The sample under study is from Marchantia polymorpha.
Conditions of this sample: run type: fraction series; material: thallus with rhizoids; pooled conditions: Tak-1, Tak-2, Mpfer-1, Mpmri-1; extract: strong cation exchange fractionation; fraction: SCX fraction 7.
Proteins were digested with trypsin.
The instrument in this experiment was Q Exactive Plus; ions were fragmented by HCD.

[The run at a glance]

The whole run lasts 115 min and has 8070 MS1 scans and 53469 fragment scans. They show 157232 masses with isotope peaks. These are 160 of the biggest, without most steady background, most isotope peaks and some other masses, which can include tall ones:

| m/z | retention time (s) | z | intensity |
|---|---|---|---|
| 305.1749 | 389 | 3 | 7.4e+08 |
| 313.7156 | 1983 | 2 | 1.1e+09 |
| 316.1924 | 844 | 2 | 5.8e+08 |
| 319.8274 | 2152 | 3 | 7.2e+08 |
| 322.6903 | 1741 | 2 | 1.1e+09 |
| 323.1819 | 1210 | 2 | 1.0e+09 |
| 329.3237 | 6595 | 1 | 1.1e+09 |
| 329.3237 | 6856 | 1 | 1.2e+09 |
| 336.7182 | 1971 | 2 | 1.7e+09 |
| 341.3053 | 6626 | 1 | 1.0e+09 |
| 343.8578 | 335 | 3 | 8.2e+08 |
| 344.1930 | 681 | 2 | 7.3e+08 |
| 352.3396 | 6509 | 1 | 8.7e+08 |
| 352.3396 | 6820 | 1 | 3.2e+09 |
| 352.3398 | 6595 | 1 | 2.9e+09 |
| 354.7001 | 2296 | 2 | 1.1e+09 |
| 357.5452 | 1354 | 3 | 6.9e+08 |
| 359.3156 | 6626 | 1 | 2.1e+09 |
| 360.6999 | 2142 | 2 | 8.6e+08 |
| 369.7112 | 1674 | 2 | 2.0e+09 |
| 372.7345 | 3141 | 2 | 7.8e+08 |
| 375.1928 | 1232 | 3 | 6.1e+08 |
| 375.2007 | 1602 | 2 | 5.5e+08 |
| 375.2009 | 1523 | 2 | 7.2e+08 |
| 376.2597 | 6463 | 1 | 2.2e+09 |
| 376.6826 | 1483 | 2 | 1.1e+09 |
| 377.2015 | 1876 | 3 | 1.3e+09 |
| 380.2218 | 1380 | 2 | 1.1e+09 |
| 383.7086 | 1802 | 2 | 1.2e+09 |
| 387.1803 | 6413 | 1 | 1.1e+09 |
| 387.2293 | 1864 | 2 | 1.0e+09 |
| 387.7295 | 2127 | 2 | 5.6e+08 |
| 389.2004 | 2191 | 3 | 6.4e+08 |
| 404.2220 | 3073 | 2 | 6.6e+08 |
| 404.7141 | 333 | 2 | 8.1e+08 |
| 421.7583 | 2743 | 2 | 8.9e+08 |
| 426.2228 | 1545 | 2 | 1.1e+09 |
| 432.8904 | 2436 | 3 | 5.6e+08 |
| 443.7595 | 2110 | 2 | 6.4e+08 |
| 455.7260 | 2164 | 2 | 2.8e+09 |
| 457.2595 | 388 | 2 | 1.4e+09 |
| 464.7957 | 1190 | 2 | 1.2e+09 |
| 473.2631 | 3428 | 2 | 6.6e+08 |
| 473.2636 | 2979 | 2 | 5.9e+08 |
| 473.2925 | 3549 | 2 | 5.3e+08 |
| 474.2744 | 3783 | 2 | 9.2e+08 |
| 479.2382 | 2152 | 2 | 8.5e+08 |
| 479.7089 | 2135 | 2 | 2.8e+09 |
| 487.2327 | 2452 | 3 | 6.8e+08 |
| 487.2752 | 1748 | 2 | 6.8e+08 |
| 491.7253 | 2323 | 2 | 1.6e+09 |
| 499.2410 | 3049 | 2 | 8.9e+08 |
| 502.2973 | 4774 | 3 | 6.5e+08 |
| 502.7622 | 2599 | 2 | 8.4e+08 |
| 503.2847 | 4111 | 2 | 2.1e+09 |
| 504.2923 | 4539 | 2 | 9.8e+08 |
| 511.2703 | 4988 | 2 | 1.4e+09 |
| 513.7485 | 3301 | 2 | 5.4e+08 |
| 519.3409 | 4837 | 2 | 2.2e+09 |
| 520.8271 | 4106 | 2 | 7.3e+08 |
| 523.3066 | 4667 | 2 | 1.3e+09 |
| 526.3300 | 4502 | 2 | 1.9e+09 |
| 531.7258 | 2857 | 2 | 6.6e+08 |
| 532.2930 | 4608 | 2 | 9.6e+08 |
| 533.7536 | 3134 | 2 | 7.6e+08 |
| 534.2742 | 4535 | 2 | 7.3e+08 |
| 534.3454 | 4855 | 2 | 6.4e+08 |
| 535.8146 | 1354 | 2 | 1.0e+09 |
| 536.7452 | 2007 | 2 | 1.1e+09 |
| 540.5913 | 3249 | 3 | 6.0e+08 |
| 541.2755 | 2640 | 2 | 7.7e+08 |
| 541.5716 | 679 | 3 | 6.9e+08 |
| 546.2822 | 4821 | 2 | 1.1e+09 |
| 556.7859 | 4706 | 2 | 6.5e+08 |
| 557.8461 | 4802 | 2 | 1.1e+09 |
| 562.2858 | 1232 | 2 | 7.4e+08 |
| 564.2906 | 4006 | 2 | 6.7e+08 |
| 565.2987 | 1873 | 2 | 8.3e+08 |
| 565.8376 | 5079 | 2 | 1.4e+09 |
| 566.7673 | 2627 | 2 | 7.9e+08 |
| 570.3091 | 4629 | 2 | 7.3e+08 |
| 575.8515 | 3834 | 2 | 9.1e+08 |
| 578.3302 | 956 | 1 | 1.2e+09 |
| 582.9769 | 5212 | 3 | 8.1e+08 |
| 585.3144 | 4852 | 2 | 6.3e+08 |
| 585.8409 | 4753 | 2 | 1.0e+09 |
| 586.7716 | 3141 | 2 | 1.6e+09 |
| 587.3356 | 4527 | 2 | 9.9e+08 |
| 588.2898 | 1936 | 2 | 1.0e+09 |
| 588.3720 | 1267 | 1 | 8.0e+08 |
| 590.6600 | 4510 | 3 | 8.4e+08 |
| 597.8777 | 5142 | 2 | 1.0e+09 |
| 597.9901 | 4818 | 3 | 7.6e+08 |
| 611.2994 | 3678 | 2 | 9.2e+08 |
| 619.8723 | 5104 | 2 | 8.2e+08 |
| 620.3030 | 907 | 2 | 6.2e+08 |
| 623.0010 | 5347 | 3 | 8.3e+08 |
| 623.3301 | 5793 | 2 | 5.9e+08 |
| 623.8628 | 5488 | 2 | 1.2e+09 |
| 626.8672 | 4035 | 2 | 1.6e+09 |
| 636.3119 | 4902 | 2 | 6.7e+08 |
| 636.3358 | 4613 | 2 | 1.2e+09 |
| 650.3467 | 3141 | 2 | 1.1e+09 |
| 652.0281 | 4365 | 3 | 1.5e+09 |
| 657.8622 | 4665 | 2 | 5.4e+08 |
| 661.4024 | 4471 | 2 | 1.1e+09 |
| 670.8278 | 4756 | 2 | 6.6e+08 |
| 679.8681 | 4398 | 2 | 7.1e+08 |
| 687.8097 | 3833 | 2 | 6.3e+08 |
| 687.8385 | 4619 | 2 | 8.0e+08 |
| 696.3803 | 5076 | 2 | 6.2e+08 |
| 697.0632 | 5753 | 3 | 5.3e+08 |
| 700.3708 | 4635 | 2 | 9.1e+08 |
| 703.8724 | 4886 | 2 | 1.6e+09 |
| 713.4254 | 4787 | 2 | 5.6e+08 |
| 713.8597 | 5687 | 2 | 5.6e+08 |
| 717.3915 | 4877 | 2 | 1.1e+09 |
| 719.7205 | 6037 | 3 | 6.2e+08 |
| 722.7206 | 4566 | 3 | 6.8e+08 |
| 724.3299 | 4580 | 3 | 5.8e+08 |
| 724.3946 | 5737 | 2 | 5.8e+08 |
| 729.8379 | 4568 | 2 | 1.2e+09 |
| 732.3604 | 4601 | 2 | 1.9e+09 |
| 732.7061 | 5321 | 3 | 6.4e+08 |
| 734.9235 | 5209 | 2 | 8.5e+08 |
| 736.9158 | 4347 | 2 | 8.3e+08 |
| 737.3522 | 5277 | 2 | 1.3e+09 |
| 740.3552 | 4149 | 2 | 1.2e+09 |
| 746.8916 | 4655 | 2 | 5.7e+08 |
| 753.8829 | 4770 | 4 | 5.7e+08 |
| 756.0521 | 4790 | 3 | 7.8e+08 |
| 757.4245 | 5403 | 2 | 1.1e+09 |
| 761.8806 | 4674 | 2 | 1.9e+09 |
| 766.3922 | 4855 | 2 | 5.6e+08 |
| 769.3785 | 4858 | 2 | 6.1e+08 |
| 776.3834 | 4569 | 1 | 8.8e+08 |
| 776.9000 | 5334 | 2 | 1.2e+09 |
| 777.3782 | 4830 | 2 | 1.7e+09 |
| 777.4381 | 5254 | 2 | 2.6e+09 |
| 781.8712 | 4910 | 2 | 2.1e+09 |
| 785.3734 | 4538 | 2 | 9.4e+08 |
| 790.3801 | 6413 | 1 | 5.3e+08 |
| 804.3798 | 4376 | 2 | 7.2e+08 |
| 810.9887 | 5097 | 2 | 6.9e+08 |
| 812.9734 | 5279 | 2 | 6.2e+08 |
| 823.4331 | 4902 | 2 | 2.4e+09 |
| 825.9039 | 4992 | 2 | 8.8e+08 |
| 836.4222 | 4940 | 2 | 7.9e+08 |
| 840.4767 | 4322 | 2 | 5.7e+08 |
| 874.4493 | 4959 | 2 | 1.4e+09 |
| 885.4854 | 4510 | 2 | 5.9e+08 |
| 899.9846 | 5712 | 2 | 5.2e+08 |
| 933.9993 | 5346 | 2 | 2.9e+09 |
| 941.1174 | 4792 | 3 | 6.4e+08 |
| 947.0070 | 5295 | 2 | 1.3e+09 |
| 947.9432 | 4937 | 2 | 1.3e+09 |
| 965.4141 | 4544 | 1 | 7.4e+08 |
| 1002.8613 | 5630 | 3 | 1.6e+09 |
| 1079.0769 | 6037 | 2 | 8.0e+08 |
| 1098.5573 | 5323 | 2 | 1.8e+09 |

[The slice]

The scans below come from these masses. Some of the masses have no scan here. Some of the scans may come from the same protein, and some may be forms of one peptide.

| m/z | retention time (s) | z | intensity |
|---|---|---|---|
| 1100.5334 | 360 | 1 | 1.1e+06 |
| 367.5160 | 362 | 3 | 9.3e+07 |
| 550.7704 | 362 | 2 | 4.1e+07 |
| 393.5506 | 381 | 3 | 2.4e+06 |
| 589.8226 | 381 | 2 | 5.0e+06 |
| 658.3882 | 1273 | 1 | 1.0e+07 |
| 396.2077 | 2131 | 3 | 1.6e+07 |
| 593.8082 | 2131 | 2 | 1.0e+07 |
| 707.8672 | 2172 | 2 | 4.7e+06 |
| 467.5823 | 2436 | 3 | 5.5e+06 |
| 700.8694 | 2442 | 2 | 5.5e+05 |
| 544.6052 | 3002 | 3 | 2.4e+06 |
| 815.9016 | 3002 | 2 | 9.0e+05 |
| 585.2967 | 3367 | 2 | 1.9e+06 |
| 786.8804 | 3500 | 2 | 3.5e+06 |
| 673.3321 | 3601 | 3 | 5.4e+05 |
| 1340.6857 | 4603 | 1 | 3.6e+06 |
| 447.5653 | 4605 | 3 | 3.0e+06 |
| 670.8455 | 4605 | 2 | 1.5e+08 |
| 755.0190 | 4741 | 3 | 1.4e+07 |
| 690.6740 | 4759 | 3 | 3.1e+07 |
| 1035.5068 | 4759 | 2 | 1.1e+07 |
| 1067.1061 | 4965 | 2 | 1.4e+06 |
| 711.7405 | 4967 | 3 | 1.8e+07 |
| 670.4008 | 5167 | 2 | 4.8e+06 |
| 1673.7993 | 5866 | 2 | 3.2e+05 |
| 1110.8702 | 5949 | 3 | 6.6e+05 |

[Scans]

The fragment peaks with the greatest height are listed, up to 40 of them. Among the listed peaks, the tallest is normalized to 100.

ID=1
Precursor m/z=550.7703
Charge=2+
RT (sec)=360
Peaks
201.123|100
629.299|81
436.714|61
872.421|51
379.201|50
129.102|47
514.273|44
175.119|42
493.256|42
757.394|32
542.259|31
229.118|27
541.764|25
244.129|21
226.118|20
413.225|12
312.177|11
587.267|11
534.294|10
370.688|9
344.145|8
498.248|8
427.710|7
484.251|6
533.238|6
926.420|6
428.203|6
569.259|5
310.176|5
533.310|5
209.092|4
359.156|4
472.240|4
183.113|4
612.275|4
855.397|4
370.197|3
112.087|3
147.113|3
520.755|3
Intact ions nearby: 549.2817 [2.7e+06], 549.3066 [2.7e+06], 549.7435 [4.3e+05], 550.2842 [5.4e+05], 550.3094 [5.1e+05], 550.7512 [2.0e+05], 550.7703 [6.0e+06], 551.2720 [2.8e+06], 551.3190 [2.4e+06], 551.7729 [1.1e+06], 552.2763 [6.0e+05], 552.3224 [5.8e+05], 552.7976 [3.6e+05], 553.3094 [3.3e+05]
Identified fragments: 175.119 y_1 +R, 312.177 y_2 +H, 413.225 y_3 +T, 514.273 y_4 +T, 629.299 y_5 +D, 757.394 y_6 +K, 379.201 y_6^2+, 872.421 y_7 +D, 436.714 y_7^2+, 493.256 y_8^2+ +L, 229.118 b_2 +DL, 344.145 b_3 +D, 472.240 b_4 +K, 587.267 b_5 +D, 926.420 b_8 +TTH, 612.275 y_5-NH3, 370.197 y_6-H2O^2+, 370.688 y_6-NH3^2+, 855.397 y_7-NH3, 427.710 y_7-H2O^2+, 428.203 y_7-NH3^2+, 484.251 y_8-H2O^2+, 569.259 b_5-H2O, 201.123 a_2, 541.764 prec-H2O^2+, 542.259 prec-NH3^2+, 244.129 int DK, 359.156 int DKD, 112.087 R-NH3 immonium
Possible sequences:
1) DLDKDTTHR (prob. 0.99)

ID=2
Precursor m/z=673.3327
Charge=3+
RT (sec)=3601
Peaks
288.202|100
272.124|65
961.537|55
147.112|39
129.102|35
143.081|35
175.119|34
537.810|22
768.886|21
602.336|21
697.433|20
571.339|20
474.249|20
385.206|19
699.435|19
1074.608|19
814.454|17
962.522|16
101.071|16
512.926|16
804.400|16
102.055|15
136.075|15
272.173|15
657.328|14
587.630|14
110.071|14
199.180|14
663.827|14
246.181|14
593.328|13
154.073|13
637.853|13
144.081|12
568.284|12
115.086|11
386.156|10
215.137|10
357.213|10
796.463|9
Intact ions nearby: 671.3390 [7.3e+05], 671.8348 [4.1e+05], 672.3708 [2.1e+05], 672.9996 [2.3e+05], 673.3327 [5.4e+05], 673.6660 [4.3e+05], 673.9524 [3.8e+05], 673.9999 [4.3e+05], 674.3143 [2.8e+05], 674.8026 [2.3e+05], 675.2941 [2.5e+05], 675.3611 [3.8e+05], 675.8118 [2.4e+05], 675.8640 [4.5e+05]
Identified fragments: no assignments
Possible sequences: no confident match

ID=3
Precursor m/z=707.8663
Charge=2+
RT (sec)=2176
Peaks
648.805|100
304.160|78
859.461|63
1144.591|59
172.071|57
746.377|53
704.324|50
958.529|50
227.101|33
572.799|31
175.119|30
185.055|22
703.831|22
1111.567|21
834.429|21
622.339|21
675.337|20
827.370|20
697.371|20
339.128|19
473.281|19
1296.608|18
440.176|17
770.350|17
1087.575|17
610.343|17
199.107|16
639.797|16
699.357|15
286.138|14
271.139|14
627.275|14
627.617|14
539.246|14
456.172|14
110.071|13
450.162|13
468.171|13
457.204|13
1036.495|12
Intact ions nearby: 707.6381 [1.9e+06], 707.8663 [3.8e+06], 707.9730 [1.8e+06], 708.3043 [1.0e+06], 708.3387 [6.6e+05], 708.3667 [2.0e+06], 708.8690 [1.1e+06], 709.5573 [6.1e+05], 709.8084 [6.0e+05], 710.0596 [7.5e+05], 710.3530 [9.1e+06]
Identified fragments: 175.119 y_1 +R, 304.160 y_2 +E, 675.337 y_5 +QKD, 746.377 y_6 +A, 859.461 y_7 +L, 958.529 y_8 +V, 1087.575 y_9 +E, 1144.591 y_10 +G, 572.799 y_10^2+, 622.339 y_11^2+ +V, 172.071 b_2 +GN, 271.139 b_3 +V, 457.204 b_5 +GE, 1111.567 b_11, 440.176 b_5-NH3, 539.246 b_6-NH3, 699.357 prec-NH3^2+, 286.138 int VGE
Possible sequences:
1) GNVGEVLAQKDER (prob. 0.99)

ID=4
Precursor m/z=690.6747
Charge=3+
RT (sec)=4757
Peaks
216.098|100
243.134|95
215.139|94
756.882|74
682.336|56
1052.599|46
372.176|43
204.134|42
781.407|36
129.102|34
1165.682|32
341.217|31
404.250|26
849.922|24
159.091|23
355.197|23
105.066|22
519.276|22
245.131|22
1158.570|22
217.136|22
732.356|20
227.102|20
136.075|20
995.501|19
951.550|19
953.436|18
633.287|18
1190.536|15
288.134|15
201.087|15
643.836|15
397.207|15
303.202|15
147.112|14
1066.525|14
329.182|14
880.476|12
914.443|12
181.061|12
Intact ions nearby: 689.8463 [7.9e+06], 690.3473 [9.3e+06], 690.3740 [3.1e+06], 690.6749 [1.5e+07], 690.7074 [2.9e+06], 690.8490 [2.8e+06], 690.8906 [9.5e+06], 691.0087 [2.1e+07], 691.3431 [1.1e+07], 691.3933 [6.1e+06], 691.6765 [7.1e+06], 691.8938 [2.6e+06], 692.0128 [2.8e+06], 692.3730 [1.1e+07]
Identified fragments: 147.112 y_1 +K, 204.134 y_2 +G, 303.202 y_3 +V, 404.250 y_4 +T, 519.276 y_5 +D, 682.336 y_6 +Y, 781.407 y_7 +V, 880.476 y_8 +V, 995.501 y_9 +D, 1158.570 y_10 +Y, 643.836 y_11^2+ +K, 756.882 y_13^2+ +PE, 849.922 y_14^2+ +W, 914.443 y_15^2+ +E, 243.134 b_2 +LE, 372.176 b_3 +E, 1190.536 b_9, 129.102 y_1-H2O, 215.139 a_2, 227.102 int PE, 355.197 int PEK, 633.287 int PEKYD, 732.356 int PEKYDV, 136.075 Y immonium, 159.091 W immonium
Possible sequences:
1) LEEWPEKYDVVYDTVGK (prob. 0.99)
Apparently also in the isolation window: SQITSLQLLYSK (2+, m/z 690.89): 216.098 b_2, 329.182 b_3, 397.207 y_3, 951.550 y_8, 1052.599 y_9, 1165.682 y_10

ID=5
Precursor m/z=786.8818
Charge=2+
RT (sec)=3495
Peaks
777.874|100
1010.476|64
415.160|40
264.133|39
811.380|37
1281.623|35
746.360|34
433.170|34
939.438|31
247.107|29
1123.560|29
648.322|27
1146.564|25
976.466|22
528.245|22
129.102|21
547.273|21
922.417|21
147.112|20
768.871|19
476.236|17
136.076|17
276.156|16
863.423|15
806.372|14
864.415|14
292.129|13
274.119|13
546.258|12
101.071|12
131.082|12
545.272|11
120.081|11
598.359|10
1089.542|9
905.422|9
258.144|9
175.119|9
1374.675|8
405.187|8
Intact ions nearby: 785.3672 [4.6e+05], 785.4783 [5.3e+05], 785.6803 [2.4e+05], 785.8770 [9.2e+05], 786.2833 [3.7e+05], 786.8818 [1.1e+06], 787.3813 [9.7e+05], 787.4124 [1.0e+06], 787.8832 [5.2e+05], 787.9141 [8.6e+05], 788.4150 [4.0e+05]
Identified fragments: 147.112 y_1 +K, 276.156 y_2 +E, 476.236 y_4 +AE, 547.273 y_5 +A, 648.322 y_6 +T, 811.380 y_7 +Y, 939.438 y_8 +Q, 1010.476 y_9 +A, 1123.560 y_10 +L, 1281.623 y_12 +GT, 292.129 b_2 +QY, 129.102 y_1-H2O, 258.144 y_2-H2O, 922.417 y_8-NH3, 274.119 b_2-H2O, 433.170 b_4-NH3, 545.272 b_5-H2O, 546.258 b_5-NH3, 101.071 a_1, 264.133 a_2, 777.874 prec-H2O^2+, 136.076 Y immonium
Possible sequences:
1) QYGTLAQYTAAEEK (prob. 0.99)

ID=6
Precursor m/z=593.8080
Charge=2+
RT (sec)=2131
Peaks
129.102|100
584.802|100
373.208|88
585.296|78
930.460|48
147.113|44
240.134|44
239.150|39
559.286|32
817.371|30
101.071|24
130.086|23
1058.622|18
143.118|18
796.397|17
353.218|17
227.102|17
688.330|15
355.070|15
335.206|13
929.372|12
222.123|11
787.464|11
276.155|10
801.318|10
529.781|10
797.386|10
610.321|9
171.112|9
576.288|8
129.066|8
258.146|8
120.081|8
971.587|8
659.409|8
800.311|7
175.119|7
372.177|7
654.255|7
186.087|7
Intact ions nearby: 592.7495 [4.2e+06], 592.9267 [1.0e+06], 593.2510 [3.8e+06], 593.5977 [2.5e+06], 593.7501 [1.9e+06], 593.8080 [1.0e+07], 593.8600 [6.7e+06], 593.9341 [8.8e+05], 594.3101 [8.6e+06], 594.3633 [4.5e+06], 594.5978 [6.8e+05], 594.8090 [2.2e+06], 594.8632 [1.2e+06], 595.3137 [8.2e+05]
Identified fragments: 147.113 y_1 +K, 276.155 y_2 +E, 373.208 y_3 +P, 559.286 y_4 +W, 688.330 y_5 +E, 817.371 y_6 +E, 930.460 y_7 +L, 529.781 y_8^2+ +K, 129.102 y_1-H2O, 130.086 y_1-NH3, 258.146 y_2-H2O, 239.150 b_2-H2O, 240.134 b_2-NH3, 353.218 b_3-NH3, 610.321 b_5-H2O, 796.397 b_6-H2O, 797.386 b_6-NH3, 101.071 a_1, 584.802 prec-H2O^2+, 585.296 prec-NH3^2+, 227.102 int PE, 372.177 int LEE
Possible sequences:
1) QKLEEWPEK (prob. 0.99)
Apparently also in the isolation window: KSAIQAVQTIK (2+, m/z 593.86): 659.409 y_6, 787.464 y_7, 971.587 y_9, 1058.622 y_10

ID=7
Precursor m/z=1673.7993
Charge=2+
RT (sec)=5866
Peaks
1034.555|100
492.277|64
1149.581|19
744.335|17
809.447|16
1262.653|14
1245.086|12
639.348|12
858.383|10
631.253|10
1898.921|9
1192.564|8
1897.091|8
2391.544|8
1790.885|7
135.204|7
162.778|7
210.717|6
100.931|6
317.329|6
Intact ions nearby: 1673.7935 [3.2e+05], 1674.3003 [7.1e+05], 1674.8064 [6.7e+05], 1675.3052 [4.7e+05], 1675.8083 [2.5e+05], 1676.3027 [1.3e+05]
Identified fragments: 492.277 y_4, 639.348 y_5 +F, 809.447 y_7 +GL, 1034.555 y_9 +PQ, 1149.581 y_10 +D, 1262.653 y_11 +L, 1245.086 y_22^2+, 631.253 b_6, 744.335 b_7 +L, 858.383 b_8 +N
Possible sequences:
1) GSDLEELNPYFETGSM[+15.9949]QAVLDPQGLFPFTK (prob. 0.90)

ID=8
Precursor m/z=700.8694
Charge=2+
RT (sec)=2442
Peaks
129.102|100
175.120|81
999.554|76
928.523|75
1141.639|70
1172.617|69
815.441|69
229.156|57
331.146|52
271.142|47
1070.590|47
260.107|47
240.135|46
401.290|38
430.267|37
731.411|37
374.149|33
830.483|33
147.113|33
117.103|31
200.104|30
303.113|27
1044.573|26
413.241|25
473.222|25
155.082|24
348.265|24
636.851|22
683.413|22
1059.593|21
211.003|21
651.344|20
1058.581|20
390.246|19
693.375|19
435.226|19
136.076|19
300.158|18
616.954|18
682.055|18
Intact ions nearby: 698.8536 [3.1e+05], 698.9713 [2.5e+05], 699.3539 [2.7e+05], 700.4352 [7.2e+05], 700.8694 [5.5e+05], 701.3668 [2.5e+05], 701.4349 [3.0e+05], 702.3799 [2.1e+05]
Identified fragments: 175.120 y_1 +R, 390.246 y_3 +SK, 815.441 y_7, 928.523 y_8 +L, 999.554 y_9 +A, 1070.590 y_10 +A, 1141.639 y_11 +A, 651.344 y_12^2+ +C[+57.0215], 260.107 b_2 +VC[+57.0215], 331.146 b_3 +A, 473.222 b_5 +AA, 303.113 int C[+57.0215]AA, 374.149 int C[+57.0215]AAA
Possible sequences:
1) VC[+57.0215]AAALNPVDSKR (prob. 0.99)

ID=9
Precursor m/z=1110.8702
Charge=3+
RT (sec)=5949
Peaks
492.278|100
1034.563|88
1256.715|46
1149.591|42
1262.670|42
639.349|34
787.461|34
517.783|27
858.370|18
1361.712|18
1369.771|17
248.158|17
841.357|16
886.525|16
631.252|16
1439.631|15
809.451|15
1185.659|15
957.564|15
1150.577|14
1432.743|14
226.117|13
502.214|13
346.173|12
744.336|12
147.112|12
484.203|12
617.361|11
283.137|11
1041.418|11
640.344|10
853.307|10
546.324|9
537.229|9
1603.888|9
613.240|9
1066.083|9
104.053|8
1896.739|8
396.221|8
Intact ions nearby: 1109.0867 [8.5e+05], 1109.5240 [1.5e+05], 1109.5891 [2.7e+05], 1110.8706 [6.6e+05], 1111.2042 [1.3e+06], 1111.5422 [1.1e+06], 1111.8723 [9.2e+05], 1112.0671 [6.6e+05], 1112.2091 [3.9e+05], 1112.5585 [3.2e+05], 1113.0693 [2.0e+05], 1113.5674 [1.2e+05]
Relative to scan 7, the neutral mass is about 16.00 Da lighter. Shared peaks include that scan's b_7, b_8, y_4, y_5, y_7, y_9, y_10 and y_11.
Identified fragments: 147.112 y_1 +K, 248.158 y_2 +T, 492.278 y_4 +PF, 639.349 y_5 +F, 809.451 y_7 +GL, 1034.563 y_9 +PQ, 517.783 y_9^2+, 1149.591 y_10 +D, 1262.670 y_11 +L, 502.214 b_5, 631.252 b_6 +E, 744.336 b_7 +L, 858.370 b_8 +N, 396.221 y_7-H2O^2+, 484.203 b_5-H2O, 613.240 b_6-H2O, 841.357 b_8-NH3, 226.117 int PQ, 283.137 int PQG, 346.173 int PFT, 537.229 int PYFE, 640.344 int PQGLFP, 104.053 M immonium
Possible sequences:
1) GSDLEELNPYFETGSMQAVLDPQGLFPFTK (prob. 0.90)
Apparently also in the isolation window: SGETEDSFIADLAVGLATGQIK (2+, m/z 1111.56): 546.324 y_5, 617.361 y_6, 787.461 y_8, 886.525 y_9, 957.564 y_10, 1256.715 y_13, 1603.888 y_16

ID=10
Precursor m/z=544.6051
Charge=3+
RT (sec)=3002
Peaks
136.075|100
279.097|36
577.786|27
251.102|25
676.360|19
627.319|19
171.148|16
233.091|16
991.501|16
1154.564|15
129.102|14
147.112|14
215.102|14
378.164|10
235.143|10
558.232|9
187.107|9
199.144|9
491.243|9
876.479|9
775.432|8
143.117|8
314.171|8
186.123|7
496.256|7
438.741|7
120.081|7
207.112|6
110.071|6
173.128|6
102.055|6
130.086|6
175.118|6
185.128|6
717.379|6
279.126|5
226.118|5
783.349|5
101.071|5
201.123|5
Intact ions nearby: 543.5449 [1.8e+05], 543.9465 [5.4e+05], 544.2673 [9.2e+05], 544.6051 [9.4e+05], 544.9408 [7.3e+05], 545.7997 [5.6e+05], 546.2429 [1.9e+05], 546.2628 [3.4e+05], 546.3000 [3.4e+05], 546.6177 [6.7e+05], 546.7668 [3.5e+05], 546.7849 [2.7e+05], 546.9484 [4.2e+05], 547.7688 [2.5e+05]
Identified fragments: 147.112 y_1 +K, 491.243 y_5, 676.360 y_7 +GK, 775.432 y_8 +V, 876.479 y_9 +T, 438.741 y_9^2+, 991.501 y_10 +D, 496.256 y_10^2+, 1154.564 y_11 +Y, 577.786 y_11^2+, 627.319 y_12^2+ +V, 279.097 b_2 +YD, 378.164 b_3 +V, 129.102 y_1-H2O, 130.086 y_1-NH3, 251.102 a_2, 171.148 int VV-CO, 173.128 int TV-CO, 186.123 int GK, 187.107 int DV-CO, 199.144 int VV, 201.123 int TV, 215.102 int DV, 314.171 int DVV, 102.055 E immonium, 136.075 Y immonium
Possible sequences:
1) YDVVYDTVGKGEGTK via the M+1 peak (prob. 0.99)

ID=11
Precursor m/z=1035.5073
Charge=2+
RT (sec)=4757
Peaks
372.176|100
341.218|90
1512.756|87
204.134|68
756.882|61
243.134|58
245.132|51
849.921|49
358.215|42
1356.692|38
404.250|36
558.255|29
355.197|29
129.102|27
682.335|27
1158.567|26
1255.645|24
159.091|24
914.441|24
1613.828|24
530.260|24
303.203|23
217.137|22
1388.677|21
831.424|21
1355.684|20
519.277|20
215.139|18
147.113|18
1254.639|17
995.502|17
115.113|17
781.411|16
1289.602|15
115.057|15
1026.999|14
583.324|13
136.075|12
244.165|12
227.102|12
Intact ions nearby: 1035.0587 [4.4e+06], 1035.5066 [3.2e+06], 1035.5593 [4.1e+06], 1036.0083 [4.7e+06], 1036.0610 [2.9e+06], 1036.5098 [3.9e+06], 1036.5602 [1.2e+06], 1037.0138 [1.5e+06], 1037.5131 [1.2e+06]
The same neutral mass as scan 4, at another charge and at about the same time. Shared peaks include that scan's y_5, y_6, y_7, y_9, y_10, y_13^2+, y_14^2+ and y_15^2+.
Identified fragments: 147.113 y_1 +K, 204.134 y_2 +G, 303.203 y_3 +V, 404.250 y_4 +T, 519.277 y_5 +D, 682.335 y_6 +Y, 781.411 y_7 +V, 995.502 y_9 +DV, 1158.567 y_10 +Y, 1512.756 y_13 +PEK, 756.882 y_13^2+, 849.921 y_14^2+ +W, 914.441 y_15^2+ +E, 243.134 b_2 +LE, 372.176 b_3 +E, 558.255 b_4 +W, 1289.602 b_10, 1388.677 b_11 +V, 129.102 y_1-H2O, 215.139 a_2, 530.260 a_4, 1026.999 prec-NH3^2+, 227.102 int PE, 355.197 int PEK, 136.075 Y immonium, 159.091 W immonium
Possible sequences:
1) LEEWPEKYDVVYDTVGK (prob. 0.99)
Apparently also in the isolation window: MIIVGSITGNSNTVAGNVPPK (2+, m/z 1035.06): 244.165 y_2, 245.132 b_2, 341.218 y_3, 358.215 b_3, 1254.639 y_13, 1355.684 y_14

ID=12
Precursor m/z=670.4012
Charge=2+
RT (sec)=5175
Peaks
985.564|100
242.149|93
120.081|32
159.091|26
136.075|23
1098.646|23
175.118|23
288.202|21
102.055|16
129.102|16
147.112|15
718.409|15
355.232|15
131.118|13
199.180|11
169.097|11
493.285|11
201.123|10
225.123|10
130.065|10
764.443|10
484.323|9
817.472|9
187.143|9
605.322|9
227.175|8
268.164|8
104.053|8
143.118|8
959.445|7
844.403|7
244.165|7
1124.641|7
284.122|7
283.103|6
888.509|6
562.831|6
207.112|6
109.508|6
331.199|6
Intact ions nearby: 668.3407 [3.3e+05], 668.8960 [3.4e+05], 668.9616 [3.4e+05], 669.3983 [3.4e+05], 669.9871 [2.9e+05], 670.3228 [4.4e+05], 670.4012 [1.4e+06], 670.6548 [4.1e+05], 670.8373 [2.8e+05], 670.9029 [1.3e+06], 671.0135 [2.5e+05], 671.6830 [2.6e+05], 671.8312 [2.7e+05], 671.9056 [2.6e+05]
Identified fragments: 175.118 y_1 +R, 288.202 y_2 +L, 605.322 y_5 +TTD, 718.409 y_6 +I, 817.472 y_7 +V, 888.509 y_8 +A, 985.564 y_9 +P, 493.285 y_9^2+, 1098.646 y_10 +L, 242.149 b_2 +LQ, 355.232 b_3 +L, 225.123 b_2-NH3, 169.097 int PA, 268.164 int PAV
Possible sequences:
1) LQLPAVITTDLR (prob. 0.99)

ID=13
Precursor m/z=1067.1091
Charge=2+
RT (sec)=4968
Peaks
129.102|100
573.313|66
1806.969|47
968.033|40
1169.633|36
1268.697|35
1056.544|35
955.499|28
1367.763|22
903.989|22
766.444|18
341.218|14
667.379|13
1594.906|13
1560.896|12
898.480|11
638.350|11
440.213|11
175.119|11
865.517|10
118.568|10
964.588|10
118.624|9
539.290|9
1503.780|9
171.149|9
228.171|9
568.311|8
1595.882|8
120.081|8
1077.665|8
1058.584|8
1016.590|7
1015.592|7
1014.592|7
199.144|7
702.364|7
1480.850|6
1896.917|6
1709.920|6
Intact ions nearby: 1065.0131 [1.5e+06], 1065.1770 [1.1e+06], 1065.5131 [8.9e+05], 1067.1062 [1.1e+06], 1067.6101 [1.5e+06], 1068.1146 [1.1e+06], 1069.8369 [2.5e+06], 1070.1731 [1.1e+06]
Identified fragments: 175.119 y_1 +R, 573.313 y_5, 702.364 y_6 +E, 898.480 y_8 +PV, 955.499 y_9 +G, 1056.544 y_10 +T, 1169.633 y_11 +I, 1268.697 y_12 +V, 1367.763 y_13 +V, 1480.850 y_14 +L, 1594.906 y_16 +GG, 1709.920 y_17 +D, 1806.969 y_18 +P, 903.989 y_18^2+, 968.033 y_19^2+ +K, 199.144 b_2 +VV, 766.444 b_8, 865.517 b_9 +V, 964.588 b_10 +V, 1077.665 b_11 +I, 1560.896 b_16, 171.149 a_2, 1058.584 prec-NH3^2+, 228.171 int VK, 440.213 int PDGGL, 120.081 F immonium
Possible sequences:
1) VVKPDGGLVVITGPVEPPGFR (prob. 0.99)

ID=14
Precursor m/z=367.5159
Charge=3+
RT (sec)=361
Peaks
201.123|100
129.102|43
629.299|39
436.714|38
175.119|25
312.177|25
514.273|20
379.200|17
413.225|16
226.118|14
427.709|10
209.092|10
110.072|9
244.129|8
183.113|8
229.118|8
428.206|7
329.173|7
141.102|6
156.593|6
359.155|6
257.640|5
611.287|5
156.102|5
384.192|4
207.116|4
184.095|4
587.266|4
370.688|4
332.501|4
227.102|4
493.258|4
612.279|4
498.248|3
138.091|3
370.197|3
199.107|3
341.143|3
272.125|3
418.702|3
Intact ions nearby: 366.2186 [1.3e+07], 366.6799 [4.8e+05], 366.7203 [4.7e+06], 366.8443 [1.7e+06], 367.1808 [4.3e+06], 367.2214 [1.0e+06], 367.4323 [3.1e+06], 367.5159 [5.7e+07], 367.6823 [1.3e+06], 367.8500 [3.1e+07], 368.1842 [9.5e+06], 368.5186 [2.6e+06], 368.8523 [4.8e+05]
Same neutral mass as scan 1, at another charge and at about the same time. Recurring here: that scan's y_1, y_2, y_3, y_4, y_5, y_6^2+, y_7^2+ and y_8^2+.
Identified fragments: 175.119 y_1 +R, 312.177 y_2 +H, 156.593 y_2^2+, 413.225 y_3 +T, 207.116 y_3^2+, 514.273 y_4 +T, 257.640 y_4^2+, 629.299 y_5 +D, 379.200 y_6^2+ +K, 436.714 y_7^2+ +D, 493.258 y_8^2+ +L, 329.173 y_8^3+, 229.118 b_2 +DL, 587.266 b_5 +DKD, 611.287 y_5-H2O, 612.279 y_5-NH3, 370.197 y_6-H2O^2+, 370.688 y_6-NH3^2+, 427.709 y_7-H2O^2+, 428.206 y_7-NH3^2+, 201.123 a_2, 244.129 int DK, 359.155 int DKD, 110.072 H immonium
Possible sequences:
1) DLDKDTTHR (prob. 0.99)

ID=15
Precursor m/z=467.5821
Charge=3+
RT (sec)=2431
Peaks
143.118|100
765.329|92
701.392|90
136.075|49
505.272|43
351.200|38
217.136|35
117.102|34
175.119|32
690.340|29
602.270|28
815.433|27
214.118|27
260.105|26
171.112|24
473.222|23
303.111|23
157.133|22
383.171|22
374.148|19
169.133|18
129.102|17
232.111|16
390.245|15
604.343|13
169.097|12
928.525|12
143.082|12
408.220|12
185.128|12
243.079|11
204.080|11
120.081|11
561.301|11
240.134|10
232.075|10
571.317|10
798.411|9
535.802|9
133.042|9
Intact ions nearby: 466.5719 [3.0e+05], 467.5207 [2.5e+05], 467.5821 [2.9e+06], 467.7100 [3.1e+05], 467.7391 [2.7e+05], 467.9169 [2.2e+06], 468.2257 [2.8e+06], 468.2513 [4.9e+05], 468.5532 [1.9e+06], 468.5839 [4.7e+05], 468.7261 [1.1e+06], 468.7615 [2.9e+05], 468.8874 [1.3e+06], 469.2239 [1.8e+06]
The same neutral mass as scan 8, at another charge and at about the same time. Recurring here: that scan's b_2, b_5, y_1, y_3, y_7 and y_8.
Identified fragments: 175.119 y_1 +R, 390.245 y_3 +SK, 505.272 y_4 +D, 604.343 y_5 +V, 701.392 y_6 +P, 351.200 y_6^2+, 815.433 y_7 +N, 408.220 y_7^2+, 928.525 y_8 +L, 535.802 y_10^2+ +AA, 571.317 y_11^2+ +A, 260.105 b_2 +VC[+57.0215], 473.222 b_5 +AAA, 798.411 y_7-NH3, 232.111 a_2, 214.118 int AAA, 303.111 int C[+57.0215]AA, 374.148 int C[+57.0215]AAA, 133.042 C(cam) immonium
Possible sequences:
1) VC[+57.0215]AAALNPVDSKR (prob. 0.99)

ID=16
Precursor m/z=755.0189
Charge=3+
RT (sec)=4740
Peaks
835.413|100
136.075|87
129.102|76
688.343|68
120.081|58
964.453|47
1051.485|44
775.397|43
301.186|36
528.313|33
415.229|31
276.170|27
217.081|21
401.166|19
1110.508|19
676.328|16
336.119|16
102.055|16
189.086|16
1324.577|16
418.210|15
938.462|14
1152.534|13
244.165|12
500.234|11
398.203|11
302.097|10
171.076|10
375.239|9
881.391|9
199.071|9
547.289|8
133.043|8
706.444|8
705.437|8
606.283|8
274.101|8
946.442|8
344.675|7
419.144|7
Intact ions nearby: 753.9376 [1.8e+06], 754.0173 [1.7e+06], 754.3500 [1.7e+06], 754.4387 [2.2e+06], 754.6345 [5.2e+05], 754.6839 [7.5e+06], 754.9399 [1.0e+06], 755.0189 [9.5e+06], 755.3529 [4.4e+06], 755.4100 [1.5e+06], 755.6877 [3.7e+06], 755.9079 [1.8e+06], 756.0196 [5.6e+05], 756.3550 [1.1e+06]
Identified fragments: 244.165 y_2 +PK, 301.186 y_3 +G, 415.229 y_4 +N, 528.313 y_5 +L, 688.343 y_6 +C[+57.0215], 344.675 y_6^2+, 835.413 y_7 +F, 418.210 y_7^2+, 964.453 y_8 +E, 1051.485 y_9 +S, 1152.534 y_10 +T, 1324.577 y_12 +GD, 276.170 b_2 +FK, 375.239 b_3 +V, 547.289 b_5 +GD, 676.328 b_6 +E, 775.397 b_7 +V, 938.462 b_8 +Y, 1110.508 b_10 +GD, 606.283 b_11^2+ +T, 129.102 y_1-H2O, 398.203 y_4-NH3, 946.442 y_8-H2O, 171.076 int TS-H2O, 189.086 int TS, 199.071 int DT-H2O, 217.081 int DT, 274.101 int GDT, 302.097 int GDE, 336.119 int YGD, 401.166 int VGDE, 102.055 E immonium, 120.081 F immonium, 133.043 C(cam) immonium, 136.075 Y immonium
Possible sequences:
1) FKVGDEVYGDTSEFC[+57.0215]LNGPK via the M+1 peak (prob. 0.99)

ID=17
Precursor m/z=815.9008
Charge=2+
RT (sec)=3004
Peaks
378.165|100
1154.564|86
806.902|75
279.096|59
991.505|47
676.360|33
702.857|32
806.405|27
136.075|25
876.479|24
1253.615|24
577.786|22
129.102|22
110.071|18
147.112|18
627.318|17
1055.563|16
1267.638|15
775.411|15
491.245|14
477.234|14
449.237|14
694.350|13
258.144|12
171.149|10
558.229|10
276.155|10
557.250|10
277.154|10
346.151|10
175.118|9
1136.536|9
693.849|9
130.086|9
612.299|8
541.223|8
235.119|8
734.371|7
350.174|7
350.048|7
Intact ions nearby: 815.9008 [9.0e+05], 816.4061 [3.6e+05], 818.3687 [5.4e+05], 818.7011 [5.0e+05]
Identified fragments: 147.112 y_1 +K, 491.245 y_5, 676.360 y_7 +GK, 876.479 y_9 +TV, 991.505 y_10 +D, 1154.564 y_11 +Y, 577.786 y_11^2+, 627.318 y_12^2+ +V, 734.371 y_14^2+ +DV, 279.096 b_2 +YD, 378.165 b_3 +V, 477.234 b_4 +V, 129.102 y_1-H2O, 130.086 y_1-NH3, 350.174 a_3, 449.237 a_4, 806.902 prec-H2O^2+, 258.144 int TVG, 136.075 Y immonium
Possible sequences:
1) YDVVYDTVGKGEGTK (prob. 0.99)

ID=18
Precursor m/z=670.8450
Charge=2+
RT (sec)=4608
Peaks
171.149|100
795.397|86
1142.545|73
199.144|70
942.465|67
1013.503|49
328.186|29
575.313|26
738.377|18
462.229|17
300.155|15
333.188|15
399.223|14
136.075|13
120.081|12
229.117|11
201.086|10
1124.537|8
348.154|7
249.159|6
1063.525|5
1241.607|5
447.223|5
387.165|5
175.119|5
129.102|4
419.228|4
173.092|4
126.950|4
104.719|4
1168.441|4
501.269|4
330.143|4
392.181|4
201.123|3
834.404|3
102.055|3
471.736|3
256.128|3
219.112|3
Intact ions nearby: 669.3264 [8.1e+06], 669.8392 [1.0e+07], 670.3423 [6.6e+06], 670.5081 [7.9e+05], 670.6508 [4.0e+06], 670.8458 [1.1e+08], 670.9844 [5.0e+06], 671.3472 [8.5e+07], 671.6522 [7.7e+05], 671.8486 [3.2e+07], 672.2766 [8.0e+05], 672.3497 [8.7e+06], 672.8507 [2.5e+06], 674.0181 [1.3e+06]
Identified fragments: 175.119 y_1 +R, 333.188 y_3 +TG, 462.229 y_4 +E, 575.313 y_5 +L, 738.377 y_6 +Y, 795.397 y_7 +G, 942.465 y_8 +F, 471.736 y_8^2+, 1013.503 y_9 +A, 1142.545 y_10 +E, 1241.607 y_11 +V, 199.144 b_2 +VV, 328.186 b_3 +E, 399.223 b_4 +A, 1124.537 y_10-H2O, 171.149 a_2, 173.092 int EA-CO, 201.086 int EA, 201.123 int VE-CO, 219.112 int AF, 229.117 int VE, 300.155 int VEA, 330.143 int EAF-H2O, 348.154 int EAF, 447.223 int VEAF, 102.055 E immonium, 120.081 F immonium, 136.075 Y immonium
Possible sequences:
1) VVEAFGYLETGR (prob. 0.99)

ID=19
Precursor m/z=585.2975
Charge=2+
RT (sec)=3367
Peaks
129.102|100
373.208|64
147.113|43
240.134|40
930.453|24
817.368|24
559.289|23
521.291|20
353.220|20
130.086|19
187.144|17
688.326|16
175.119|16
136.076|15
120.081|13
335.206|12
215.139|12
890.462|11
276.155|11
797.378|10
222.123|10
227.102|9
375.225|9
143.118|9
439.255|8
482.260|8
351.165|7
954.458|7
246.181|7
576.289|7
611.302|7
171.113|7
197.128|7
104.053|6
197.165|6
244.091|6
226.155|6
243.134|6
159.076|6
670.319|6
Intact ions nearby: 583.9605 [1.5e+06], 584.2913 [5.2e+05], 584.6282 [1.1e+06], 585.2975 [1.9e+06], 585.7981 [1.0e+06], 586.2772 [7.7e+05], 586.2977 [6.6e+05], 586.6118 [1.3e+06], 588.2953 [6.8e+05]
Compared with scan 6, this peptide measures about 17.02 Da lighter. Recurring here: scan 6's y_1, y_2, y_3, y_4, y_5, y_6 and y_7.
Identified fragments: 147.113 y_1 +K, 276.155 y_2 +E, 373.208 y_3 +P, 559.289 y_4 +W, 688.326 y_5 +E, 817.368 y_6 +E, 930.453 y_7 +L, 240.134 b_2 +[-17.0265]-QK, 353.220 b_3 +L, 482.260 b_4 +E, 611.302 b_5 +E, 797.378 b_6 +W, 129.102 y_1-H2O, 130.086 y_1-NH3, 670.319 y_5-H2O, 222.123 b_2-H2O, 335.206 b_3-H2O, 576.289 prec-H2O^2+, 215.139 int LE-CO, 227.102 int PE, 243.134 int LE
Possible sequences:
1) [-17.0265]-QKLEEWPEK (prob. 0.99)

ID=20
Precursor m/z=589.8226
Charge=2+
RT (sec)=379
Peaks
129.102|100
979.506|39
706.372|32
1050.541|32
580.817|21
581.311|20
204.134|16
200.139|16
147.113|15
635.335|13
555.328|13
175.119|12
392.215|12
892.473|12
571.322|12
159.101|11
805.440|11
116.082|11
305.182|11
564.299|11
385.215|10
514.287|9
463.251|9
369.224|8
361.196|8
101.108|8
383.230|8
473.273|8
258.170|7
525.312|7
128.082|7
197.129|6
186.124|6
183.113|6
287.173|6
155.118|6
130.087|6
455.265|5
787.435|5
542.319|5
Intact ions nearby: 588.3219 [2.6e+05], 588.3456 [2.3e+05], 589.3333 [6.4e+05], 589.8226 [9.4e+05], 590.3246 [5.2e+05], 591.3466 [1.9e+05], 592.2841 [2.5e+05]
Identified fragments: 147.113 y_1 +K, 204.134 y_2 +G, 305.182 y_3 +T, 392.215 y_4 +S, 463.251 y_5 +A, 564.299 y_6 +T, 635.335 y_7 +A, 706.372 y_8 +A, 805.440 y_9 +V, 892.473 y_10 +S, 979.506 y_11 +S, 1050.541 y_12 +A, 200.139 b_2 +KA, 287.173 b_3 +S, 473.273 b_5 +SV, 787.435 b_9, 129.102 y_1-H2O, 130.087 y_1-NH3, 186.124 y_2-H2O, 183.113 b_2-NH3, 455.265 b_5-H2O, 385.215 b_9-H2O^2+, 101.108 a_1, 580.817 prec-H2O^2+, 581.311 prec-NH3^2+
Possible sequences:
1) KASSVAATASTGK (prob. 0.99)

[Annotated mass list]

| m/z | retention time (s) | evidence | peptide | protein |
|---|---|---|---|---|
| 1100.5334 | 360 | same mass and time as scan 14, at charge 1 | DLDKDTTHR | ABC transporter E family member 2 (A0A176VNR2) |
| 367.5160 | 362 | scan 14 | DLDKDTTHR | ABC transporter E family member 2 (A0A176VNR2) |
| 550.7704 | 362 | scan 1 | DLDKDTTHR | ABC transporter E family member 2 (A0A176VNR2) |
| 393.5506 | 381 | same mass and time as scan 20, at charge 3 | KASSVAATASTGK | Enoyl reductase (ER) domain-containing protein (A0A176VX20) |
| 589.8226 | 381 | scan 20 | KASSVAATASTGK | Enoyl reductase (ER) domain-containing protein (A0A176VX20) |
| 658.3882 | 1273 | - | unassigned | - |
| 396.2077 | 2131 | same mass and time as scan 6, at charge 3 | QKLEEWPEK | Enoyl reductase (ER) domain-containing protein (A0A176VX20) |
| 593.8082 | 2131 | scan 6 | QKLEEWPEK | Enoyl reductase (ER) domain-containing protein (A0A176VX20) |
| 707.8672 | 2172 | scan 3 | GNVGEVLAQKDER | ABC transporter E family member 2 (A0A176VNR2) |
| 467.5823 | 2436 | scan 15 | VC[+57.0215]AAALNPVDSKR | Enoyl reductase (ER) domain-containing protein (A0A176VX20) |
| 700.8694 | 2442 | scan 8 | VC[+57.0215]AAALNPVDSKR | Enoyl reductase (ER) domain-containing protein (A0A176VX20) |
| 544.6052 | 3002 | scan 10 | YDVVYDTVGKGEGTK via the M+1 peak | Enoyl reductase (ER) domain-containing protein (A0A176VX20) |
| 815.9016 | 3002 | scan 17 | YDVVYDTVGKGEGTK | Enoyl reductase (ER) domain-containing protein (A0A176VX20) |
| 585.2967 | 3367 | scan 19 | [-17.0265]-QKLEEWPEK | Enoyl reductase (ER) domain-containing protein (A0A176VX20) |
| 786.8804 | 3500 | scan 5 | QYGTLAQYTAAEEK | Enoyl reductase (ER) domain-containing protein (A0A176VX20) |
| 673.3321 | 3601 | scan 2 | unassigned | - |
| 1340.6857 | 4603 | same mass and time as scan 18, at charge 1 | VVEAFGYLETGR | Enoyl reductase (ER) domain-containing protein (A0A176VX20) |
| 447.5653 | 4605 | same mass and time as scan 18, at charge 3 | VVEAFGYLETGR | Enoyl reductase (ER) domain-containing protein (A0A176VX20) |
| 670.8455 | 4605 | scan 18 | VVEAFGYLETGR | Enoyl reductase (ER) domain-containing protein (A0A176VX20) |
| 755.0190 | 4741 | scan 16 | FKVGDEVYGDTSEFC[+57.0215]LNGPK via the M+1 peak | Enoyl reductase (ER) domain-containing protein (A0A176VX20) |
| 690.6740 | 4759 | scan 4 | LEEWPEKYDVVYDTVGK | Enoyl reductase (ER) domain-containing protein (A0A176VX20) |
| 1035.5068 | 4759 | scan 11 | LEEWPEKYDVVYDTVGK | Enoyl reductase (ER) domain-containing protein (A0A176VX20) |
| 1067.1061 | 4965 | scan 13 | VVKPDGGLVVITGPVEPPGFR | Enoyl reductase (ER) domain-containing protein (A0A176VX20) |
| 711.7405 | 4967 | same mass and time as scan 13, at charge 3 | VVKPDGGLVVITGPVEPPGFR | Enoyl reductase (ER) domain-containing protein (A0A176VX20) |
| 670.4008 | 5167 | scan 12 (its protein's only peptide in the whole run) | LQLPAVITTDLR | Electron transfer flavoprotein subunit beta, mitochondrial (A0A176WBQ7) (rests on one peptide) |
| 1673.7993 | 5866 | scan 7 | GSDLEELNPYFETGSM[+15.9949]QAVLDPQGLFPFTK | Enoyl reductase (ER) domain-containing protein (A0A176VX20) |
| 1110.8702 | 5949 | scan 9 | GSDLEELNPYFETGSMQAVLDPQGLFPFTK | Enoyl reductase (ER) domain-containing protein (A0A176VX20) |

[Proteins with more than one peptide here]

- Scans 1, 3 and 14: 2 peptides of ABC transporter E family member 2 (AXG93_242s1020, A0A176VNR2). These scans cover residues 78-86 and 182-194 of its 605 residues.
- Scans 4, 5, 6, 7, 8, 9, 10, 11, 13, 15, 16, 17, 18, 19 and 20: 10 peptides of Enoyl reductase (ER) domain-containing protein (AXG93_4620s1650, A0A176VX20). These scans cover residues 128-140, 174-207, 268-280, 298-342 and 349-390 of its 401 residues.